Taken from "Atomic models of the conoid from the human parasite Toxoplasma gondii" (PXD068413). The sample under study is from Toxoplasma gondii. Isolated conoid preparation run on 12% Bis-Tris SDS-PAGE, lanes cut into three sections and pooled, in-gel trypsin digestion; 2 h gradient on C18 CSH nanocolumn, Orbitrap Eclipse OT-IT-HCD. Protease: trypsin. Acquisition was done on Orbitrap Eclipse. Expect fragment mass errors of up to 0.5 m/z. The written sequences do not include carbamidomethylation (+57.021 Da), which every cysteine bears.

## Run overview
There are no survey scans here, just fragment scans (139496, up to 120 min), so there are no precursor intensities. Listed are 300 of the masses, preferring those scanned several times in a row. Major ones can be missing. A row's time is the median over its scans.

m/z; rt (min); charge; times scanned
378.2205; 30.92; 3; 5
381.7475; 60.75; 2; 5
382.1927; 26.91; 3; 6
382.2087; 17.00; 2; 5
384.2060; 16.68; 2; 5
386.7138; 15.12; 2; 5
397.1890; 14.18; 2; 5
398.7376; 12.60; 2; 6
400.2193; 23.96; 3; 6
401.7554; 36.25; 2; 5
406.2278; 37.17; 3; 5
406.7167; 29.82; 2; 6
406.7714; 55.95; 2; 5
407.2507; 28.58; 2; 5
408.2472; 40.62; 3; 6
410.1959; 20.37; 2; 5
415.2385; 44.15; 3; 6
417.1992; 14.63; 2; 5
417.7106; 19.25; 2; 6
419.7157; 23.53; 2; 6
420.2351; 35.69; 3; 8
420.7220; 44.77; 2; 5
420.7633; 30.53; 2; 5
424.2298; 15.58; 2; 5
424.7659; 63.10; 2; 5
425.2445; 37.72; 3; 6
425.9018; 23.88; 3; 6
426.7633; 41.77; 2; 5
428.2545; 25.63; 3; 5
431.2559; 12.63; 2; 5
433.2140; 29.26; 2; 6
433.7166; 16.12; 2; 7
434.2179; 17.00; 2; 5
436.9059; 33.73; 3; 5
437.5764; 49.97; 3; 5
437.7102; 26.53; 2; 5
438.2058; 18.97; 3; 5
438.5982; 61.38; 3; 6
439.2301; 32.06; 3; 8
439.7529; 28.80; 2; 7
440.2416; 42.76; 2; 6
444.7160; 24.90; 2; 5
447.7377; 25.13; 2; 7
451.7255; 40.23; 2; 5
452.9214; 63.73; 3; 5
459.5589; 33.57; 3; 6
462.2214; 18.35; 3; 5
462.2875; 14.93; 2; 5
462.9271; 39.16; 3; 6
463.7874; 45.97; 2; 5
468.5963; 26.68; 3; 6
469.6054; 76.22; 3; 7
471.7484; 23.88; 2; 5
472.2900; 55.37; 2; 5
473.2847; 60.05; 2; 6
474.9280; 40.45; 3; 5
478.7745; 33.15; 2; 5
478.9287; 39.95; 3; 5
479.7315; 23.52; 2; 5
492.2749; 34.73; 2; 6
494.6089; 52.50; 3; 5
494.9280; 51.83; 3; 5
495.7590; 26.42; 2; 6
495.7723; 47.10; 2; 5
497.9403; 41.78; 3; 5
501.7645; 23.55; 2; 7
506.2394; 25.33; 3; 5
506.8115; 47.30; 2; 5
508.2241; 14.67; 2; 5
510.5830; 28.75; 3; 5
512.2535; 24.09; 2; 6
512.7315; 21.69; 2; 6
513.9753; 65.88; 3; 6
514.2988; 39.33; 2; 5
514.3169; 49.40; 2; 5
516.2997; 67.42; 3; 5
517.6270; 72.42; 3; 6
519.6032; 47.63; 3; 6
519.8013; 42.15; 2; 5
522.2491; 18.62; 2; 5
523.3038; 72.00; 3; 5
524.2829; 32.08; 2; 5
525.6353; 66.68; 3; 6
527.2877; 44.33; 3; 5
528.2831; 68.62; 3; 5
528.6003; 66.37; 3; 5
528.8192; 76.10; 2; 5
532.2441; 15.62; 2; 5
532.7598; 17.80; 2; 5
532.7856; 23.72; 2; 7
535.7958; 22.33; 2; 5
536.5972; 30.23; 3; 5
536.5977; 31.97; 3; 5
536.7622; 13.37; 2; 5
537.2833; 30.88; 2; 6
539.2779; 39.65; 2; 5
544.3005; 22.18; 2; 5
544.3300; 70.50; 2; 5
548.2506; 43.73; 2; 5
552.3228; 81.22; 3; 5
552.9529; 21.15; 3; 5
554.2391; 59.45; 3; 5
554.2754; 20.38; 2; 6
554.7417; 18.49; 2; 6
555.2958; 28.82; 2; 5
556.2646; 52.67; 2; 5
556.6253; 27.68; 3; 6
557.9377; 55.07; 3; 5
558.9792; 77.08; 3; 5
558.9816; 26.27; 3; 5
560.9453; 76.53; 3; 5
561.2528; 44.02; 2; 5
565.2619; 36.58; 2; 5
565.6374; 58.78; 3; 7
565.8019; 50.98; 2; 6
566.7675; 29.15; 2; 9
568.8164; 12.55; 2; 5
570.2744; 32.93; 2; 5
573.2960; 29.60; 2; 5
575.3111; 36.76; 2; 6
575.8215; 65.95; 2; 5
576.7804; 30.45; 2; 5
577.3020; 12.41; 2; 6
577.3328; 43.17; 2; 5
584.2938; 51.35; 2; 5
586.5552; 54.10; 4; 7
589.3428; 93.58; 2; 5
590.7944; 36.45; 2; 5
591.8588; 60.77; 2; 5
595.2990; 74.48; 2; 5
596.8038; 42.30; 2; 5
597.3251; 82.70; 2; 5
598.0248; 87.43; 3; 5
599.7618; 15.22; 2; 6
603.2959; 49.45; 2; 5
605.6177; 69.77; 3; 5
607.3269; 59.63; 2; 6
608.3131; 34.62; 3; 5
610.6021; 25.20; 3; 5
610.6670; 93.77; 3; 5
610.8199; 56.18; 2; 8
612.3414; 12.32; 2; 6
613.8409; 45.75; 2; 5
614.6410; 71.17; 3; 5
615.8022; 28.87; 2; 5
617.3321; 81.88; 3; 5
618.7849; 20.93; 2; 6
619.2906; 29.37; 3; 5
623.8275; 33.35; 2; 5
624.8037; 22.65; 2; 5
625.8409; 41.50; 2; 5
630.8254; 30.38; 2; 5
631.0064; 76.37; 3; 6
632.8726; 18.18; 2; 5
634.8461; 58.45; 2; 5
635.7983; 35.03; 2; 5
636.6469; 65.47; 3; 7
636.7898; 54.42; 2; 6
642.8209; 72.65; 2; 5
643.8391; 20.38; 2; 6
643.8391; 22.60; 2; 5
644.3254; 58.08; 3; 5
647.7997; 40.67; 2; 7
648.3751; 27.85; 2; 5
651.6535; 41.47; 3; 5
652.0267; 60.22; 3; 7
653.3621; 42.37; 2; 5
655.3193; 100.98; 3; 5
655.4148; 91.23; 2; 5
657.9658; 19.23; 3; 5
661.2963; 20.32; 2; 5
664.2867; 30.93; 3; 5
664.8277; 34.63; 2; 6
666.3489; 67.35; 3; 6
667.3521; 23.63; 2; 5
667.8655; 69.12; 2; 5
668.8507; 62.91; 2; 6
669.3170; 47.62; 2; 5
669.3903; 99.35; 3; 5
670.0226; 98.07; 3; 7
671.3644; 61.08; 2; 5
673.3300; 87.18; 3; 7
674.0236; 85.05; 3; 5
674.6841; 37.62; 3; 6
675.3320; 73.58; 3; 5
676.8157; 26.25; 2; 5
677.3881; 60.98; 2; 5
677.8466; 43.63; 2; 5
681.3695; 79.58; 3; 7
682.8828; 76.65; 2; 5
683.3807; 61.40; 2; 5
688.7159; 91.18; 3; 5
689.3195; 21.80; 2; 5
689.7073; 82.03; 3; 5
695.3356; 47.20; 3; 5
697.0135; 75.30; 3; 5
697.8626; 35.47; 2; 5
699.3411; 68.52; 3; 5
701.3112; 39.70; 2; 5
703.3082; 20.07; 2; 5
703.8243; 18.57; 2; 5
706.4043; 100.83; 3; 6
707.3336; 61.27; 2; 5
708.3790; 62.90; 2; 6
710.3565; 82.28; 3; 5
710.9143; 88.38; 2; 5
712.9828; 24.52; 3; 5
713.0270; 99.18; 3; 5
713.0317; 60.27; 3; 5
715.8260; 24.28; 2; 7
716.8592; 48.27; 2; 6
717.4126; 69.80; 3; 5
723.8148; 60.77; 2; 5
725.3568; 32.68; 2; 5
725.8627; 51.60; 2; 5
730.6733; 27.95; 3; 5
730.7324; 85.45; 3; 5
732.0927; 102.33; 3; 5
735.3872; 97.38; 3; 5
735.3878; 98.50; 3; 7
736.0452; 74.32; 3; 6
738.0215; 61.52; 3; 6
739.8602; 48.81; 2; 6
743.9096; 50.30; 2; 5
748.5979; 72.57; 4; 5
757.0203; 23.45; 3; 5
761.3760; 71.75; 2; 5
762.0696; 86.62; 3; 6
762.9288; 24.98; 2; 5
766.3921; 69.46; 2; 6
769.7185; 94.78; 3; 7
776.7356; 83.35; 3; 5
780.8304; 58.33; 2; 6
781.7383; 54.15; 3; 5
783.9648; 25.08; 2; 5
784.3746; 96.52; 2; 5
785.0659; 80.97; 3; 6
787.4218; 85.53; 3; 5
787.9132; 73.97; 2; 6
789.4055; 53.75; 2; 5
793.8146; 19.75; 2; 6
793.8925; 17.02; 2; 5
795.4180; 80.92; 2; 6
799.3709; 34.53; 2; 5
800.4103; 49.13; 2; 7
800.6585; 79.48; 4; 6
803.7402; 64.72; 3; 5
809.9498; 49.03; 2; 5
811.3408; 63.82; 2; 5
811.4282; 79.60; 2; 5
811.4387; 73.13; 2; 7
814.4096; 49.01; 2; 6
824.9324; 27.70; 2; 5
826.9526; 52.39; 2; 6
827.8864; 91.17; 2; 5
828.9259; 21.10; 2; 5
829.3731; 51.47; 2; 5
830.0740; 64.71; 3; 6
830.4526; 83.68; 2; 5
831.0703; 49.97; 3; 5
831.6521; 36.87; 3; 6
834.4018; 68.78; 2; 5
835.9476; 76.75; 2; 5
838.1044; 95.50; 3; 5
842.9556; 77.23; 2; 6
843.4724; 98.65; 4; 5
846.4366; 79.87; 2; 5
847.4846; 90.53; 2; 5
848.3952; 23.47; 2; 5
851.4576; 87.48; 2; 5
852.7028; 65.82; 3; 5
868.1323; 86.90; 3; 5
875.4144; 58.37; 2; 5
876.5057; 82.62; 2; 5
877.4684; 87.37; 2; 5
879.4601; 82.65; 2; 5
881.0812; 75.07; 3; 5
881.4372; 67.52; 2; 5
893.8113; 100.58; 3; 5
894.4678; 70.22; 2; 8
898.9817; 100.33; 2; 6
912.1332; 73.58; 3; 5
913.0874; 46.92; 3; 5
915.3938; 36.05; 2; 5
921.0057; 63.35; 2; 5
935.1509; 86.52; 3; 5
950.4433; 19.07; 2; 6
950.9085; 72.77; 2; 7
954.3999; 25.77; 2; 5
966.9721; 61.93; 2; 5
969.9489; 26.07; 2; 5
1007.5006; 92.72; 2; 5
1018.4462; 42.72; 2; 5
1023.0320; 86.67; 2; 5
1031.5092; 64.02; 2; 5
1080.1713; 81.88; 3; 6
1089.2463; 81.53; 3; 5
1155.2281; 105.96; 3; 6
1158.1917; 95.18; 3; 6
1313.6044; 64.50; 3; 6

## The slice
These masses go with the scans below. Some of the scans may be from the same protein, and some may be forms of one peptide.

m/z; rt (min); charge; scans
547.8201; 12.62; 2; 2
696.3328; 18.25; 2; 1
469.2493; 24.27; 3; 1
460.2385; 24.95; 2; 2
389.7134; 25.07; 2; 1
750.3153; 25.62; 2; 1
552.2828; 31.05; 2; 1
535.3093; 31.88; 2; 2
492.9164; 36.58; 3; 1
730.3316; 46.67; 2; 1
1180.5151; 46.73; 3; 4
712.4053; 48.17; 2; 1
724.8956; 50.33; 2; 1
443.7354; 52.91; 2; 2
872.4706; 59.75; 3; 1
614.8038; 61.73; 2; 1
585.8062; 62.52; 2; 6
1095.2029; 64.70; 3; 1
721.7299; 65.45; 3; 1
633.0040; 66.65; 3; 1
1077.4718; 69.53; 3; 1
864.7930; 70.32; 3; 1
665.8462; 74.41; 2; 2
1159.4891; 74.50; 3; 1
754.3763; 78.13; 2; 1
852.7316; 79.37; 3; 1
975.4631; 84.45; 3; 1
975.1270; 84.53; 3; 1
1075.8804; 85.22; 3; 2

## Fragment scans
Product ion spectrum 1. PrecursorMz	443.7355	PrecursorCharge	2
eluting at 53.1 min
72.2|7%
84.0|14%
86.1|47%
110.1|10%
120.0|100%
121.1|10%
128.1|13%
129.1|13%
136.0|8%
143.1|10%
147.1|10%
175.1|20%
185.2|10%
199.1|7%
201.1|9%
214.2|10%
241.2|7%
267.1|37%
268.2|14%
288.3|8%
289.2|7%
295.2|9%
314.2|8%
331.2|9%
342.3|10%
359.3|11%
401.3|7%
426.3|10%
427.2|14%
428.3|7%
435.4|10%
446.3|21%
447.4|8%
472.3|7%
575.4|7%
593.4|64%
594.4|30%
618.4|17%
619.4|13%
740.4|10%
Interpreted peaks: nothing assigned
Call: unidentified

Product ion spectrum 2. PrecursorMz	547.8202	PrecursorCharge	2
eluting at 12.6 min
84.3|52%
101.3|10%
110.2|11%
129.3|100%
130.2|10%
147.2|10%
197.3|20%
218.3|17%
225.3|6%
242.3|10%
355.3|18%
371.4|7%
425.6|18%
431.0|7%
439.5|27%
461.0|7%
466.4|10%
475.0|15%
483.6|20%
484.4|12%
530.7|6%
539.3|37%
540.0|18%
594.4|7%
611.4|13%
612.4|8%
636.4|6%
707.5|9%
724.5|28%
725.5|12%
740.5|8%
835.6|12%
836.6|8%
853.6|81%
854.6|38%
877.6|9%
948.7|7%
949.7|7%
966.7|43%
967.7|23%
Interpreted peaks: 147.2 y1+ +K | 218.3 y2+ +A | 355.3 y3+ +H | 611.4 y5+ +QQ | 724.5 y6+ +L | 853.6 y7+ +E | 966.7 y8+ +I | 242.3 b2+ +KI | 371.4 b3+ +E | 612.4 b5+ +LQ | 740.5 b6+ +Q | 877.6 b7+ +H | 439.5 b7++ | 129.3 y1-H2O+ | 707.5 y6-NH3+ | 835.6 y7-H2O+ | 225.3 b2-NH3+ | 466.4 b4-H2O+ | 101.3 a1+ | 475.0 b8++ or y8-H2O++ | 539.3 parent-H2O++ | 110.2 imm. H | 725.5 y6+ 13C | 854.6 y7+ 13C | 967.7 y8+ 13C
Call: KIELQQHAK
Estimated probability: 99%
Runners-up: none close

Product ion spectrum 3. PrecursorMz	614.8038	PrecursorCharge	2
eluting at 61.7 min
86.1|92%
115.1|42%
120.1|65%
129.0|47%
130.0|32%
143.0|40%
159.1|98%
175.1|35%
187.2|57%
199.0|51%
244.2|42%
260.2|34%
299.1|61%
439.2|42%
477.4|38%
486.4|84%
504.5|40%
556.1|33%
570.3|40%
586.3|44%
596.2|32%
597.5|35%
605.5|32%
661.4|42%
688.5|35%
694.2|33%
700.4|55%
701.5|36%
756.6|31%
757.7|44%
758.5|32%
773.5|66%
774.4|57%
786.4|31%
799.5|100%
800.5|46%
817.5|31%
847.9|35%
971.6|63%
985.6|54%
Interpreted peaks: 439.2 y3+ +YEK | 586.3 y4+ +F | 700.4 y5+ +N | 799.5 y6+ +V | 985.6 y7+ +W | 143.0 b2+ +AA | 244.2 b3+ +T | 115.1 a2+ | 120.1 imm. F | 159.1 imm. W | 800.5 y6+ 13C
Call: AATWVNFYEK
Estimated probability: 99%
Runners-up: none close

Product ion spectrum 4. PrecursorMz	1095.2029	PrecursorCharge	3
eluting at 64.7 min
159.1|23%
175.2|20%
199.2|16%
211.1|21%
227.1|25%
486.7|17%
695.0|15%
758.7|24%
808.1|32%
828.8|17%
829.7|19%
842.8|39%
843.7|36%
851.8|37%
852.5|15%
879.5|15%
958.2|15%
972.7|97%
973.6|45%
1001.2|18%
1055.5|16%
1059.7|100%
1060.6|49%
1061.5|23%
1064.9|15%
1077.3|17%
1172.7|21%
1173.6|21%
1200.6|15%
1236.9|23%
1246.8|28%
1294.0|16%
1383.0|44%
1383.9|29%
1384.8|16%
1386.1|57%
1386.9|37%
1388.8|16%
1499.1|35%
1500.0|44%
Interpreted peaks: 175.2 y1+ +R | 972.7 y10+ | 1059.7 y11+ +S | 1172.7 y12+ +I | 1383.0 y14+ +PL | 1294.0 y26++ | 1386.1 y28++ +PS | 1499.1 y30++ +PE | 808.1 b16++ | 851.8 b17++ +S | 159.1 a2+ | 973.6 y10+ 13C | 1060.6 y11+ 13C | 1383.9 y14+ 13C
Call: SVTPEPSDSVGREESGSEAPLISPSASSLASPR
Estimated probability: 90%
Runners-up: none close

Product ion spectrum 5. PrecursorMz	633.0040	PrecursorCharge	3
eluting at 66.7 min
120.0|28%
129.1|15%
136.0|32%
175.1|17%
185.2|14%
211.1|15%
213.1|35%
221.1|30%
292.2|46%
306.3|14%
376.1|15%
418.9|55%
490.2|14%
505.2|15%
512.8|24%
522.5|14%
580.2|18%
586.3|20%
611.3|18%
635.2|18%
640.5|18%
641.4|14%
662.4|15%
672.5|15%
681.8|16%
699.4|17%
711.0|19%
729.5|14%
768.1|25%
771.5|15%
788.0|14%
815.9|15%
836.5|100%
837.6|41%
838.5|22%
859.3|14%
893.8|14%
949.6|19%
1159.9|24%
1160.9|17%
Interpreted peaks: 175.1 y1+ +R | 640.5 y6+ | 836.5 y8+ +PV | 418.9 y8++ | 949.6 y9+ +L | 1159.9 y11+ +PL | 221.1 b2+ +YG | 292.2 b3+ +A | 522.5 b10-H2O++ | 699.4 b14-H2O++ | 580.2 b11++ or y11++ | 768.1 y14++ or b15-H2O++ | 136.0 imm. Y | 837.6 y8+ 13C | 1160.9 y11+ 13C
Call: YGAAPDYPLLPVASHAVR
Estimated probability: 90%
Runners-up: none close

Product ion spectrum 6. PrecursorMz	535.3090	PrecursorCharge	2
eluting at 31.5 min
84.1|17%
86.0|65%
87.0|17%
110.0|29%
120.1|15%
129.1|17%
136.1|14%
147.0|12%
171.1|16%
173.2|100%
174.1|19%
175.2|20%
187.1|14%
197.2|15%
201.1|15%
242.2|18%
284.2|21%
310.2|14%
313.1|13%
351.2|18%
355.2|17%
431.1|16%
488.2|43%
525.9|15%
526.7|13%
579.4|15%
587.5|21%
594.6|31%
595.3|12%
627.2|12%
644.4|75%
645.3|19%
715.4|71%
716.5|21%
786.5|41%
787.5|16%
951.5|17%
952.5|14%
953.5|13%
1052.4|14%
Interpreted peaks: 175.2 y1+ +R | 488.2 y5+ | 587.5 y6+ +V | 644.4 y7+ +G | 715.4 y8+ +A | 786.5 y9+ +A | 171.1 b2+ +LG | 284.2 b3+ +L | 355.2 b4+ +A | 645.3 y7+ 13C | 716.5 y8+ 13C | 787.5 y9+ 13C
Call: LGLAAGVGGAQR
Estimated probability: 99%
Runners-up: none close

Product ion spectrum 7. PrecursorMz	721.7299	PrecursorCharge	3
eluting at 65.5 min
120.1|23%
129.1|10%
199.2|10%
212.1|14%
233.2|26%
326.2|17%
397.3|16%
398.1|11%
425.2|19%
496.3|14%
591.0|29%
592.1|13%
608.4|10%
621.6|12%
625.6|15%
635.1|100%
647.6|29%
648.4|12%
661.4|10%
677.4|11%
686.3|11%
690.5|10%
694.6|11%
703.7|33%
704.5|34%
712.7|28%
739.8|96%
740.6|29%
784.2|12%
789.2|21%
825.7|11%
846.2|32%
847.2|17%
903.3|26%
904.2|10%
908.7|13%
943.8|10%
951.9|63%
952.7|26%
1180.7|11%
Interpreted peaks: nothing assigned
Call: no reliable match

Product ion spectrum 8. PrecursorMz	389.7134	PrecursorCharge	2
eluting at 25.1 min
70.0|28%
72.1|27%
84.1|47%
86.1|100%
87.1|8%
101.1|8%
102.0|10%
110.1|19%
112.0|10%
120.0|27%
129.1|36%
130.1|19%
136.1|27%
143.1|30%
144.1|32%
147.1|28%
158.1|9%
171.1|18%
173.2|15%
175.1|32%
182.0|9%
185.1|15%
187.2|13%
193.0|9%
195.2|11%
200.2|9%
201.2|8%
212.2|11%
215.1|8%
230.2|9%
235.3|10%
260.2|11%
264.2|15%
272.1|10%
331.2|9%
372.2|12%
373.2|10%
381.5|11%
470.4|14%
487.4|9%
Interpreted peaks: nothing assigned
Call: no reliable match

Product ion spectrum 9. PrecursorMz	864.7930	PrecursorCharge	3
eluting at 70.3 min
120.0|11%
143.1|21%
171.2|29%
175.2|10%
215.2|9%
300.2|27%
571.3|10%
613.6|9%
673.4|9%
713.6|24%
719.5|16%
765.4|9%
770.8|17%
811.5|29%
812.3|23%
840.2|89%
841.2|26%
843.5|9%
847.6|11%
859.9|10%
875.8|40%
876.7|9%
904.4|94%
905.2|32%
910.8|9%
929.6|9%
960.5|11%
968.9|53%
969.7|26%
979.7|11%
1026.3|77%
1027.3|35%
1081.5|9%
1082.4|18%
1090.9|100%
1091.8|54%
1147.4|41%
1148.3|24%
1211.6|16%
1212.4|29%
Interpreted peaks: 175.2 y1+ +R | 713.6 y14++ | 811.5 y16++ +PV | 840.2 y17++ +G | 875.8 y18++ +A | 968.9 y20++ +EG | 1026.3 y21++ +D | 1090.9 y22++ +E | 1147.4 y23++ +I | 765.4 y23+++ | 1211.6 y24++ +E | 171.2 b2+ +AV | 300.2 b3+ +E | 843.5 b8+ | 847.6 y7-NH3+ | 143.1 a2+ | 904.4 y19++ or b20-H2O++
Call: AVEIEDEGAGPVGASTSASPLILRPR
Estimated probability: 90%
Runners-up: none close

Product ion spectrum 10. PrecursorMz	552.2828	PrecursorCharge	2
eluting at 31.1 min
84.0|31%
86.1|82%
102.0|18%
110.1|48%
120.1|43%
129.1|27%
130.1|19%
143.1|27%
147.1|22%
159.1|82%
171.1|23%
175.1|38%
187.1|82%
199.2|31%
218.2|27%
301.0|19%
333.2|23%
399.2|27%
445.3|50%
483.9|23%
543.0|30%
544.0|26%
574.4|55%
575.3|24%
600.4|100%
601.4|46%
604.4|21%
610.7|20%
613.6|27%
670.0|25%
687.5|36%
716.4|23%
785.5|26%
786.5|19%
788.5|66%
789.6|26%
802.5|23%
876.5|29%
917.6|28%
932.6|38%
Interpreted peaks: 147.1 y1+ +K | 218.2 y2+ +A | 445.3 y5+ +GAV | 574.4 y6+ +E | 687.5 y7+ +I | 788.5 y8+ +T | 917.6 y9+ +E | 187.1 b2+ +DA | 716.4 b7+ | 129.1 y1-H2O+ | 399.2 b4-H2O+ | 159.1 a2+ | 86.1 imm. L/I | 575.3 y6+ 13C | 789.6 y8+ 13C
Call: DAETIEGAVAK
Estimated probability: 99%
Runners-up: none close

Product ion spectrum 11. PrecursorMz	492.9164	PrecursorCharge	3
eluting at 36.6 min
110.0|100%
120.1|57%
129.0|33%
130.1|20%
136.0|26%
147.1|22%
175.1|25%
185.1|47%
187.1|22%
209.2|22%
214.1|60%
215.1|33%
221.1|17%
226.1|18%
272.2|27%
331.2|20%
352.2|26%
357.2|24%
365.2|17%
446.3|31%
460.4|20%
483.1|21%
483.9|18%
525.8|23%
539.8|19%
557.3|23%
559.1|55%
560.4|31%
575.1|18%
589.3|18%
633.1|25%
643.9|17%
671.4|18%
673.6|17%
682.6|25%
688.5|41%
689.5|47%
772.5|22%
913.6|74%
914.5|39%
Interpreted peaks: 147.1 y1+ +K | 557.3 y4+ +SCY | 913.6 y7+ +PCV | 525.8 y8++ +H | 633.1 y10++ +TL | 682.6 y11++ +V | 331.2 b6++ | 129.0 y1-H2O+ | 673.6 y11-H2O++ | 185.1 a2+ | 110.0 imm. H | 136.0 imm. Y | 914.5 y7+ 13C
Call: IVTLHPCVSCYK
Estimated probability: 99%
Runners-up: none close

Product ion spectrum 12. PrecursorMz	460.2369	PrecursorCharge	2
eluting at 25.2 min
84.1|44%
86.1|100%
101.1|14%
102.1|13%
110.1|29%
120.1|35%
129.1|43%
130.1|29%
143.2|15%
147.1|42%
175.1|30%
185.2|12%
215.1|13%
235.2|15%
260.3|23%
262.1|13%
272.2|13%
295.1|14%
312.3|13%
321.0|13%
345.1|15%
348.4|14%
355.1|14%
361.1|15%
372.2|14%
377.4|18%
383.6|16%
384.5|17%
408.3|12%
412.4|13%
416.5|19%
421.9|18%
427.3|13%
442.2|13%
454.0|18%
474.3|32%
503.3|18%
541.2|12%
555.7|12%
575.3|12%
Interpreted peaks: 175.1 y1+ +R | 474.3 y4+ +EVA | 185.2 b2+ +AL | 345.1 b3+ or y3+ | 575.3 y5+ or b5+ | 86.1 imm. L/I
Call: ALCTEVAR
Estimated probability: 65%
Runners-up: none close

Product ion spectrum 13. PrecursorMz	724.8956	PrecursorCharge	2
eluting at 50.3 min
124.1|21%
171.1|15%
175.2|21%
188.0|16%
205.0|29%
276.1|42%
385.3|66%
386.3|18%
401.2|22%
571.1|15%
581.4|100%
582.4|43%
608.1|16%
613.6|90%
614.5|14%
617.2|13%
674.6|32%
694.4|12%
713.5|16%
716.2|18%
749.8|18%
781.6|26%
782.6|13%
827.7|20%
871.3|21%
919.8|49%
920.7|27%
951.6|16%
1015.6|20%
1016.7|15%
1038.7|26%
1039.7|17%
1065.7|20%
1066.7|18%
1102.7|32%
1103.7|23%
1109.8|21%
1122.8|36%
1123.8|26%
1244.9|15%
Interpreted peaks: 175.2 y1+ +R | 401.2 y3+ +PE | 713.5 y6+ +QAL | 1065.7 y10+ | 1122.8 y11+ +G | 674.6 y13++ +PQ | 951.6 y9-NH3+ | 171.1 a2+ | 716.2 parent-H2O++ | 1123.8 y11+ 13C
Call: TPQGPAALQALPER
Estimated probability: 90%
Runners-up: none close

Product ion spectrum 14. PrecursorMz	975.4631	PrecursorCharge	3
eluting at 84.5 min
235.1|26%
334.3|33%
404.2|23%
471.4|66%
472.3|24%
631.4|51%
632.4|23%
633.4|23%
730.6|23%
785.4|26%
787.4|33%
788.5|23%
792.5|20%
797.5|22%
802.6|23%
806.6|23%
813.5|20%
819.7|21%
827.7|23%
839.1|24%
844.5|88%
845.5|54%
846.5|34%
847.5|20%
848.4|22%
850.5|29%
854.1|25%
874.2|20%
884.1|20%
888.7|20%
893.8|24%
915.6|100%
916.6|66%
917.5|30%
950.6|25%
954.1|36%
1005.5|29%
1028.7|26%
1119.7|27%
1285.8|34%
Interpreted peaks: 471.4 y5+ | 631.4 y6+ +C | 730.6 y7+ +V | 787.4 y8+ +G | 844.5 y9+ +G | 915.6 y10+ +A | 1028.7 y11+ +I | 235.1 b2+ +YA | 334.3 b3+ +V | 633.4 b6+ +VAE | 1005.5 b10+ | 472.3 y5+ 13C | 632.4 y6+ 13C | 845.5 y9+ 13C | 916.6 y10+ 13C
Call: YAVVAEDAEGIITCQDCIAGGVCPGGLK with an M+1 precursor
Estimated probability: 90%
Runners-up: none close

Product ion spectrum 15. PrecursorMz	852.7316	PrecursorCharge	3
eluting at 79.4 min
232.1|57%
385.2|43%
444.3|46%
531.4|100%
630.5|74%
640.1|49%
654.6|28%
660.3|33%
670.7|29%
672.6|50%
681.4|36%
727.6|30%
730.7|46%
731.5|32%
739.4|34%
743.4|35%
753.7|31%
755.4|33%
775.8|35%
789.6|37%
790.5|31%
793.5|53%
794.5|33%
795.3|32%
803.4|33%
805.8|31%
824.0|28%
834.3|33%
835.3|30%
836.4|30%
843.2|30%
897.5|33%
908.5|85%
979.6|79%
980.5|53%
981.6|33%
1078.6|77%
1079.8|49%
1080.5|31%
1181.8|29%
Interpreted peaks: 444.3 y4+ | 531.4 y5+ +S | 630.5 y6+ +V | 793.5 y7+ +Y | 908.5 y8+ +D | 979.6 y9+ +A | 1078.6 y10+ +V | 834.3 y16++ | 385.2 b3-H2O+ | 640.1 y12++ or b12++ | 681.4 b13-H2O++ or y13-H2O++ | 789.6 b15++ or b7+ | 794.5 y7+ 13C | 980.5 y9+ 13C | 1079.8 y10+ 13C
Call: ELCESGITAESTTVVADYVSPDGR
Estimated probability: 90%
Runners-up: none close

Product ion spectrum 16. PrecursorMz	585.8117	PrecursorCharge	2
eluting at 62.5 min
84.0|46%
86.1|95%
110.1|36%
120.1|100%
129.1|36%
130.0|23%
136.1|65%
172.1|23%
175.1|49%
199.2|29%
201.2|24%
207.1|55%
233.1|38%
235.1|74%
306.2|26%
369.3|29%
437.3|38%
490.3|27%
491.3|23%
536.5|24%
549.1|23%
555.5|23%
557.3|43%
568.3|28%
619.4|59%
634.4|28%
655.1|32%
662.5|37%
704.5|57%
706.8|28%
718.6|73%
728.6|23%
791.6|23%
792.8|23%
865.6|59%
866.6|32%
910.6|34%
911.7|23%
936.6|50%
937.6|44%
Interpreted peaks: 175.1 y1+ +R | 490.3 y4+ +TLT | 619.4 y5+ +E | 718.6 y6+ +V | 865.6 y7+ +F | 936.6 y8+ +A | 235.1 b2+ +AY | 306.2 b3+ +A | 207.1 a2+ | 86.1 imm. L/I | 120.1 imm. F | 136.1 imm. Y | 866.6 y7+ 13C
Call: AYAFVETLTR
Estimated probability: 99%
Runners-up: none close

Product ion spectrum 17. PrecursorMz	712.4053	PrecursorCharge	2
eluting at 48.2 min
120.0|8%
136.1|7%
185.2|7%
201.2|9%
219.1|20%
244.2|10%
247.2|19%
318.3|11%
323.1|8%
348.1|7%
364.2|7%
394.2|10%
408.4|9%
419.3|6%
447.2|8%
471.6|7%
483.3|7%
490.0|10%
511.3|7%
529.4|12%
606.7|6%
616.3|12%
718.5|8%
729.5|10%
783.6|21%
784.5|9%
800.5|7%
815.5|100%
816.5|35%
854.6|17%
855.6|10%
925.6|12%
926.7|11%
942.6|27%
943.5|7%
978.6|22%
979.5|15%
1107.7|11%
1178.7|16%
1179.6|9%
Interpreted peaks: 364.2 y8++ | 783.6 y9+ +G | 854.6 y10+ +A | 925.6 y11+ +A | 201.2 b2+ +TV | 471.6 a5+ | 784.5 y9+ 13C | 855.6 y10+ 13C
Call: TVQGLAAGAAPAAGLR
Estimated probability: 90%
Runners-up: none close

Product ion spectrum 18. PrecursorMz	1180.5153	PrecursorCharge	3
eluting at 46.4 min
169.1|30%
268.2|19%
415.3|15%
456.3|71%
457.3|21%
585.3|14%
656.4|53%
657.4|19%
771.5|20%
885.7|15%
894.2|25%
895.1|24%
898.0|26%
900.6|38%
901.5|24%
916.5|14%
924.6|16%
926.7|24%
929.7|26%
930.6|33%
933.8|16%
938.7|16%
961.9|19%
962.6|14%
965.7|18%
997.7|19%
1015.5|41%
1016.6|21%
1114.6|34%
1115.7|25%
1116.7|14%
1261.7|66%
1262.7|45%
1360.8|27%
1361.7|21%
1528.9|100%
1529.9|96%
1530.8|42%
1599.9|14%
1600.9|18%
Interpreted peaks: nothing assigned
Call: no reliable match

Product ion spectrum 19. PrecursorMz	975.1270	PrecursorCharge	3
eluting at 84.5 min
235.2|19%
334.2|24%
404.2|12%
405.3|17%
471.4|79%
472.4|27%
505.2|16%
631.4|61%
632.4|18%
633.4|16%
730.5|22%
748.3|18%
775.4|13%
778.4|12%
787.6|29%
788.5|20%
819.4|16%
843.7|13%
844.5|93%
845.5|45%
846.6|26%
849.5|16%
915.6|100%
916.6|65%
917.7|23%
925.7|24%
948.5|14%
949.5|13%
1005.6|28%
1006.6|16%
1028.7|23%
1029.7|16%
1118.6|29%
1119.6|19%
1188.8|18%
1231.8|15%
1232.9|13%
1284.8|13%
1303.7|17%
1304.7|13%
Interpreted peaks: 471.4 y5+ | 631.4 y6+ +C | 730.5 y7+ +V | 787.6 y8+ +G | 844.5 y9+ +G | 915.6 y10+ +A | 1028.7 y11+ +I | 1188.8 y12+ +C | 1303.7 y13+ +D | 235.2 b2+ +YA | 334.2 b3+ +V | 819.4 b8+ | 948.5 b9+ +E | 1005.6 b10+ +G | 1118.6 b11+ +I | 1231.8 b12+ +I | 405.3 a4+ | 472.4 y5+ 13C | 632.4 y6+ 13C | 845.5 y9+ 13C | 916.6 y10+ 13C | 1006.6 b10+ 13C | 1029.7 y11+ 13C | 1119.6 b11+ 13C | 1232.9 b12+ 13C | 1304.7 y13+ 13C
Call: YAVVAEDAEGIITCQDCIAGGVCPGGLK
Estimated probability: 99%
Runners-up: none close

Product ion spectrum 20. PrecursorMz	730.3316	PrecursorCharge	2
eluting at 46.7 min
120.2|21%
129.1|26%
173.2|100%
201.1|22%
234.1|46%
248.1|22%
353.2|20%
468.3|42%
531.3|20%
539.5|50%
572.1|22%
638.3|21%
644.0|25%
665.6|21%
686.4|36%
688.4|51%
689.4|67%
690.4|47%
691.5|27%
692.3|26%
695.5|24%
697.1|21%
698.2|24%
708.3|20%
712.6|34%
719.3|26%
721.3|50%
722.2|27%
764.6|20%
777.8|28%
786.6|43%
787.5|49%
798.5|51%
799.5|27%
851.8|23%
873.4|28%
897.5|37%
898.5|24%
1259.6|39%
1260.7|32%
Interpreted peaks: 248.1 y2+ +TK | 468.3 y4+ +GY | 539.5 y5+ +A | 638.3 y6+ +V | 798.5 y7+ +C | 897.5 y8+ +V | 1259.6 y11+ +SDC | 201.1 b2+ +SI | 173.2 a2+ | 721.3 parent-H2O++ | 799.5 y7+ 13C | 898.5 y8+ 13C | 1260.7 y11+ 13C
Call: SISDCVCVAGYTK
Estimated probability: 99%
Runners-up: none close

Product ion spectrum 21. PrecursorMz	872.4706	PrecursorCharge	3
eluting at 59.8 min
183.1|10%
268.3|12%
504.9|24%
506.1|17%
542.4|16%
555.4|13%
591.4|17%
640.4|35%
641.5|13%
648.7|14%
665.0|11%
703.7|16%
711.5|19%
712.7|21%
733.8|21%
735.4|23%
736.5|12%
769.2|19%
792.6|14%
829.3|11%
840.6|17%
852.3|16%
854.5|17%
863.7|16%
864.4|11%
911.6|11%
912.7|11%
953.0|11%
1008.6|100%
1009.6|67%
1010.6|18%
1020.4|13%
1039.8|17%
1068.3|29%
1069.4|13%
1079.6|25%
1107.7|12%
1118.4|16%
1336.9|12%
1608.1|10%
Interpreted peaks: 711.5 y7+ | 840.6 y8+ +E | 911.6 y9+ +A | 1008.6 y10+ +P | 504.9 y10++ | 1079.6 y11+ +A | 864.4 y18++ | 1118.4 y23++ | 268.3 b3+ +LGP | 792.6 b8+ | 542.4 b11++ +PPP | 1336.9 b14+ +PVG | 733.8 b15++ +E | 769.2 b16++ +A | 953.0 b20++ | 1009.6 y10+ 13C
Call: LGPLTGPRPPPPVGEAAPAEAPSPSPR
Estimated probability: 99%
Runners-up: none close

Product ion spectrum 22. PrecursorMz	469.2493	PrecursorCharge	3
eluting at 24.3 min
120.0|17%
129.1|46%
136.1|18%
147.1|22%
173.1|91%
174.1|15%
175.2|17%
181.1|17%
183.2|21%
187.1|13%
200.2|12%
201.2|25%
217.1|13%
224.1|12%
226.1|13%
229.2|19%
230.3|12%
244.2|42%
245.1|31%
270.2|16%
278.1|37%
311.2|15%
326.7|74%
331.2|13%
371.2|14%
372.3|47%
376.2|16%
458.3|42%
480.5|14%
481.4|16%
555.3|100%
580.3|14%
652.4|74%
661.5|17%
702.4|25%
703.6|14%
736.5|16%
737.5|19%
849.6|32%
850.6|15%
Interpreted peaks: 147.1 y1+ +K | 372.3 y4+ +PGA | 702.4 y7+ +TTK | 849.6 y8+ +F | 326.7 y9+++ +Q | 229.2 b2+ +LD | 129.1 y1-H2O+ | 200.2 y2-H2O+ | 580.3 y11-H2O++ | 201.2 a2+ or y2-NH3+ | 120.0 imm. F | 703.6 y7+ 13C | 850.6 y8+ 13C
Call: LDEAQFTTKPGAK
Estimated probability: 90%
Runners-up: none close

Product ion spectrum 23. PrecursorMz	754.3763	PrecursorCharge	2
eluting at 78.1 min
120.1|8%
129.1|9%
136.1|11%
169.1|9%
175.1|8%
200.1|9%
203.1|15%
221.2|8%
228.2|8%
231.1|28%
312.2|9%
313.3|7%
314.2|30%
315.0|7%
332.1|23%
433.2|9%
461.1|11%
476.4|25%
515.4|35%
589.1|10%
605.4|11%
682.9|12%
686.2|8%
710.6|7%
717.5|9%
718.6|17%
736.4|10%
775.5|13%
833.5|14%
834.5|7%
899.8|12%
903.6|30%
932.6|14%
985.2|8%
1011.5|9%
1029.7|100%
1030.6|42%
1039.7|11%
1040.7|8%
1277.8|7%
Interpreted peaks: 175.1 y1+ +R | 476.4 y4+ +PGF | 605.4 y5+ +E | 718.6 y6+ +L | 833.5 y7+ +D | 932.6 y8+ +V | 1029.7 y9+ +P | 515.4 y9++ | 589.1 y10++ +F | 1277.8 y11+ +T | 231.1 b2+ +TE | 332.1 b3+ +T | 903.6 b8+ | 1011.5 y9-H2O+ | 314.2 b3-H2O+ | 461.1 b4-H2O+ | 203.1 a2+ | 120.1 imm. F | 834.5 y7+ 13C | 1030.6 y9+ 13C
Call: TETFPVDLEPGFR
Estimated probability: 99%
Runners-up: none close

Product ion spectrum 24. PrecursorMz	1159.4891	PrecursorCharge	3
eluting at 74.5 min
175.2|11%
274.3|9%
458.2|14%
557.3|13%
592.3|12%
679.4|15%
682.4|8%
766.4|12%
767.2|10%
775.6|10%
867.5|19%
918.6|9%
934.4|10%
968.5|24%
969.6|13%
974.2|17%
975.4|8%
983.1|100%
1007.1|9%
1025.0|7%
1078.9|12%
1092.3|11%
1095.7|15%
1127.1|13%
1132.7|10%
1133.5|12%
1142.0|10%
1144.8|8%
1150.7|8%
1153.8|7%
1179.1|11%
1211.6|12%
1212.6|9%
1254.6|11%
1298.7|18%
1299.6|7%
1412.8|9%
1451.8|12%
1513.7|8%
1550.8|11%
Interpreted peaks: 175.2 y1+ +R | 592.3 y5+ | 679.4 y6+ +S | 766.4 y7+ +S | 867.5 y8+ +T | 968.5 y9+ +T | 1211.6 y11+ +GW | 1298.7 y12+ +S | 1412.8 y13+ +N | 1513.7 y14+ +T | 1254.6 b25++ | 458.2 b5-H2O+ | 557.3 b6-H2O+ | 969.6 y9+ 13C | 1212.6 y11+ 13C | 1299.6 y12+ 13C
Call: SDDGTVGDDVDLDDNALSGTTNSGWTTSSSNSER with an M+1 precursor
Estimated probability: 90%
Runners-up: none close

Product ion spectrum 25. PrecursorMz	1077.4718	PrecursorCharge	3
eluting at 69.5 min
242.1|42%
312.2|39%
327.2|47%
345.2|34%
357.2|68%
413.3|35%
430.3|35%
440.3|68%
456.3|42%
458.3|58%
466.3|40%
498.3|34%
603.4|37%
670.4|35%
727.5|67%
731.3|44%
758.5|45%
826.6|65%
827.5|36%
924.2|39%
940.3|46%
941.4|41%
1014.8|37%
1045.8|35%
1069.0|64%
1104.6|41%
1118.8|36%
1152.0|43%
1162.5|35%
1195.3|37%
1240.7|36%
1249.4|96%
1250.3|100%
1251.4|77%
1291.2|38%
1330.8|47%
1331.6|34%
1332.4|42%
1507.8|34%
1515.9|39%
Interpreted peaks: 498.3 y4+ | 670.4 y6+ +TA | 727.5 y7+ +G | 826.6 y8+ +V | 1104.6 y10+ +YD | 1507.8 y13+ +NEC | 1249.4 y22++ | 1330.8 y23++ +Y | 1515.9 y27++ | 458.3 b5+ | 312.2 b3-H2O+ | 827.5 y8+ 13C
Call: ISEAGLYPVCVCDSTANECYDVGTAHVDK
Estimated probability: 90%
Runners-up: none close

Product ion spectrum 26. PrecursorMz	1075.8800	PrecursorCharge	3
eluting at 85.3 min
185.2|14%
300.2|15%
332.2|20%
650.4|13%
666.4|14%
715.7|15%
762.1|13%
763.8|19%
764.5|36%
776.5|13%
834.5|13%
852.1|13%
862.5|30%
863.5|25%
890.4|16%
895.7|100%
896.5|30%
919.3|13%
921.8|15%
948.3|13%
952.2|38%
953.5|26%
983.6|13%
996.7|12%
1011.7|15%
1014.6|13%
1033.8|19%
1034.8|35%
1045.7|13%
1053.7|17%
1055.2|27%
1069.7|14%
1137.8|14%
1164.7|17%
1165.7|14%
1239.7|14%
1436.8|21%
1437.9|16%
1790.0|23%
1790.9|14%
Interpreted peaks: 332.2 y3+ +GQK | 764.5 y7+ | 1014.6 y9+ +SY | 1790.0 y17+ | 895.7 y17++ | 952.2 y18++ +I | 1033.8 y19++ +Y | 996.7 y9-H2O+ | 185.2 a2+ | 1069.7 parent-H2O+++ | 1790.9 y17+ 13C
Call: LVQNFESEVLYIPGSPNVSHSYVAYVGQK with an M+1 precursor
Estimated probability: 45%
Runners-up: LVQN[Deamidated]FESEVLYIPGSPNVSHSYVAYVGQK (10%)

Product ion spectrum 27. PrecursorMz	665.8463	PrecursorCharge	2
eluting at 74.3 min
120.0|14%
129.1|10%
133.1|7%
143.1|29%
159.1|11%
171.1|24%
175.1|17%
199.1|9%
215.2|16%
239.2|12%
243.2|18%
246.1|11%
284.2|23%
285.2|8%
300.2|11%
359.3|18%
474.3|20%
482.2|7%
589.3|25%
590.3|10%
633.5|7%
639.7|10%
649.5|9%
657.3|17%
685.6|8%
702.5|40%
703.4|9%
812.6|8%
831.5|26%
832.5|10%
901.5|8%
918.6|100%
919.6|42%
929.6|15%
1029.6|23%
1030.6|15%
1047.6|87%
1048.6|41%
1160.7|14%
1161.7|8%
Interpreted peaks: 175.1 y1+ +R | 246.1 y2+ +A | 359.3 y3+ +I | 474.3 y4+ +D | 589.3 y5+ +D | 702.5 y6+ +I | 831.5 y7+ +E | 918.6 y8+ +S | 1047.6 y9+ +E | 1160.7 y10+ +I | 171.1 b2+ +GL | 284.2 b3+ +I | 901.5 y8-NH3+ | 1029.6 y9-H2O+ | 482.2 b5-H2O+ | 143.1 a2+ | 590.3 y5+ 13C | 703.4 y6+ 13C | 832.5 y7+ 13C | 919.6 y8+ 13C | 1030.6 y9-H2O+ 13C | 1048.6 y9+ 13C | 1161.7 y10+ 13C
Call: GLIESEIDDIAR
Estimated probability: 99%
Runners-up: none close

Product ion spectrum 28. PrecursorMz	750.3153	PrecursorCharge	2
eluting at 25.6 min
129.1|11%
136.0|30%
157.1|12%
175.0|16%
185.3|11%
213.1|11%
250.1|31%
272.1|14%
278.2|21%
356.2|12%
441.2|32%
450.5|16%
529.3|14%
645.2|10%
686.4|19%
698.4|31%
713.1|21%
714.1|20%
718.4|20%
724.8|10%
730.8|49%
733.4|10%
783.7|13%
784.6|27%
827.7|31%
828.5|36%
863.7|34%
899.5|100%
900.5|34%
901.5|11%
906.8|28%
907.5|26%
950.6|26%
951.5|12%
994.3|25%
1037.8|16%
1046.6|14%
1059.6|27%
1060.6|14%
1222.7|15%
Interpreted peaks: 175.0 y1+ +R | 272.1 y2+ +P | 529.3 y4+ +QE | 899.5 y8+ | 450.5 y8++ | 1059.6 y9+ +C | 1222.7 y10+ +Y | 278.2 b2+ +NY | 441.2 b3+ +Y | 698.4 b5+ +CP | 157.1 y1-H2O+ | 250.1 a2+ | 136.0 imm. Y | 900.5 y8+ 13C | 1060.6 y9+ 13C
Call: NYYCPGTDQEPR
Estimated probability: 99%
Runners-up: none close

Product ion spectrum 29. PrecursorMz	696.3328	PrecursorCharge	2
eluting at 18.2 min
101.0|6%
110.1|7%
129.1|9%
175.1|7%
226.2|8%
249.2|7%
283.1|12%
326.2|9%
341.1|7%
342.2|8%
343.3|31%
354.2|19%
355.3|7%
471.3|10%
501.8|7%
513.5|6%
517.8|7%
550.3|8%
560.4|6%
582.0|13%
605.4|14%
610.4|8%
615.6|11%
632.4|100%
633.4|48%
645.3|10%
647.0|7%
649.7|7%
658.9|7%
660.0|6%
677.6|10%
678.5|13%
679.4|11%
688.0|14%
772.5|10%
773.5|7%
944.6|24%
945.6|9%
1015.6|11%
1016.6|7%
Interpreted peaks: 175.1 y1+ +R | 513.5 y4+ +PQL | 343.3 y6++ +TA | 772.5 y7+ +S | 944.6 y9+ +GD | 1015.6 y10+ +A | 249.2 b2+ +M[Oxidation]T | 945.6 y9+ 13C | 1016.6 y10+ 13C
Call: M[Oxidation]TQAGDSTAPQLR
Estimated probability: 99%
Runners-up: none close

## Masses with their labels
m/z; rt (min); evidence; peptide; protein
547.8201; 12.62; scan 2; KIELQQHAK; Ribosomal L37ae family protein (S8EQJ3)
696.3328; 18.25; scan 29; M[Oxidation]TQAGDSTAPQLR; TGRH88_015880
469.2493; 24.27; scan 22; LDEAQFTTKPGAK; TGRH88_015880
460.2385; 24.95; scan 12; ALCTEVAR (uncertain); Ribosomal L37ae family protein (S8EQJ3), if the peptide is right
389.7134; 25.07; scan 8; not assigned; -
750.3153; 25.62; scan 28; NYYCPGTDQEPR; TGRH88_015880
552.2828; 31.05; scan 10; DAETIEGAVAK; TGRH88_015880
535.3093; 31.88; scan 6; LGLAAGVGGAQR; TGRH88_015880
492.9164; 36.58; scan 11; IVTLHPCVSCYK; TGRH88_015880
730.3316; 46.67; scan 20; SISDCVCVAGYTK; TGRH88_015880
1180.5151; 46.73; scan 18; not assigned; -
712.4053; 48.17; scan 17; TVQGLAAGAAPAAGLR; TGRH88_015880
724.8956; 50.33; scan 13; TPQGPAALQALPER; Uncharacterized protein (S8F3M0)
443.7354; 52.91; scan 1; not assigned; -
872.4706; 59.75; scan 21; LGPLTGPRPPPPVGEAAPAEAPSPSPR; TGRH88_015880
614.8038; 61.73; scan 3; AATWVNFYEK; TGRH88_015880
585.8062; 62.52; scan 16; AYAFVETLTR; Uncharacterized protein (S8F3M0)
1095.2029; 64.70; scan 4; SVTPEPSDSVGREESGSEAPLISPSASSLASPR; TGRH88_015880
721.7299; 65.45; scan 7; not assigned; -
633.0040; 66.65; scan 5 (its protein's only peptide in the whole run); YGAAPDYPLLPVASHAVR; Ankyrin repeat-containing protein (S8FA57) (rests on one peptide)
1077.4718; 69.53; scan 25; ISEAGLYPVCVCDSTANECYDVGTAHVDK; TGRH88_015880
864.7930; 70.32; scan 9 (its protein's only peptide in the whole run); AVEIEDEGAGPVGASTSASPLILRPR; Uncharacterized protein (S8F9Q8) (rests on one peptide)
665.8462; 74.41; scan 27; GLIESEIDDIAR; TGRH88_015880
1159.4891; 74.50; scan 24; SDDGTVGDDVDLDDNALSGTTNSGWTTSSSNSER with an M+1 precursor; TGRH88_015880
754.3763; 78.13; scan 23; TETFPVDLEPGFR; TGRH88_015880
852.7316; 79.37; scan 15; ELCESGITAESTTVVADYVSPDGR; TGRH88_015880
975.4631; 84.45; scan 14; YAVVAEDAEGIITCQDCIAGGVCPGGLK with an M+1 precursor; TGRH88_015880
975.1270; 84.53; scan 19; YAVVAEDAEGIITCQDCIAGGVCPGGLK; TGRH88_015880
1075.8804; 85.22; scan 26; LVQNFESEVLYIPGSPNVSHSYVAYVGQK with an M+1 precursor (only a guess); TGRH88_015880, if the peptide is right

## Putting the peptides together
- Scans 3, 4, 6, 10, 11, 14, 15, 17, 19, 20, 21, 22, 23, 24, 25, 27, 28 and 29: 17 peptides of Cysteine repeat modular protein B (TGRH88_015880, A0A7J6KC99). These scans cover residues 4745-4781, 4948-4976, 5052-5061, 5556-5568, 5611-5623, 5650-5661, 5763-5796, 6182-6193, 6284-6294, 6304-6331, 7166-7178, 7234-7245, 7330-7341, 7371-7386, 7493-7525 and 7547-7573 of its 7603 residues. Scan 26 may belong here too.
- Scans 13 and 16: 2 peptides of Uncharacterized protein (TGME49_291350, S8F3M0). These scans cover residues 977-1000 of its 1006 residues.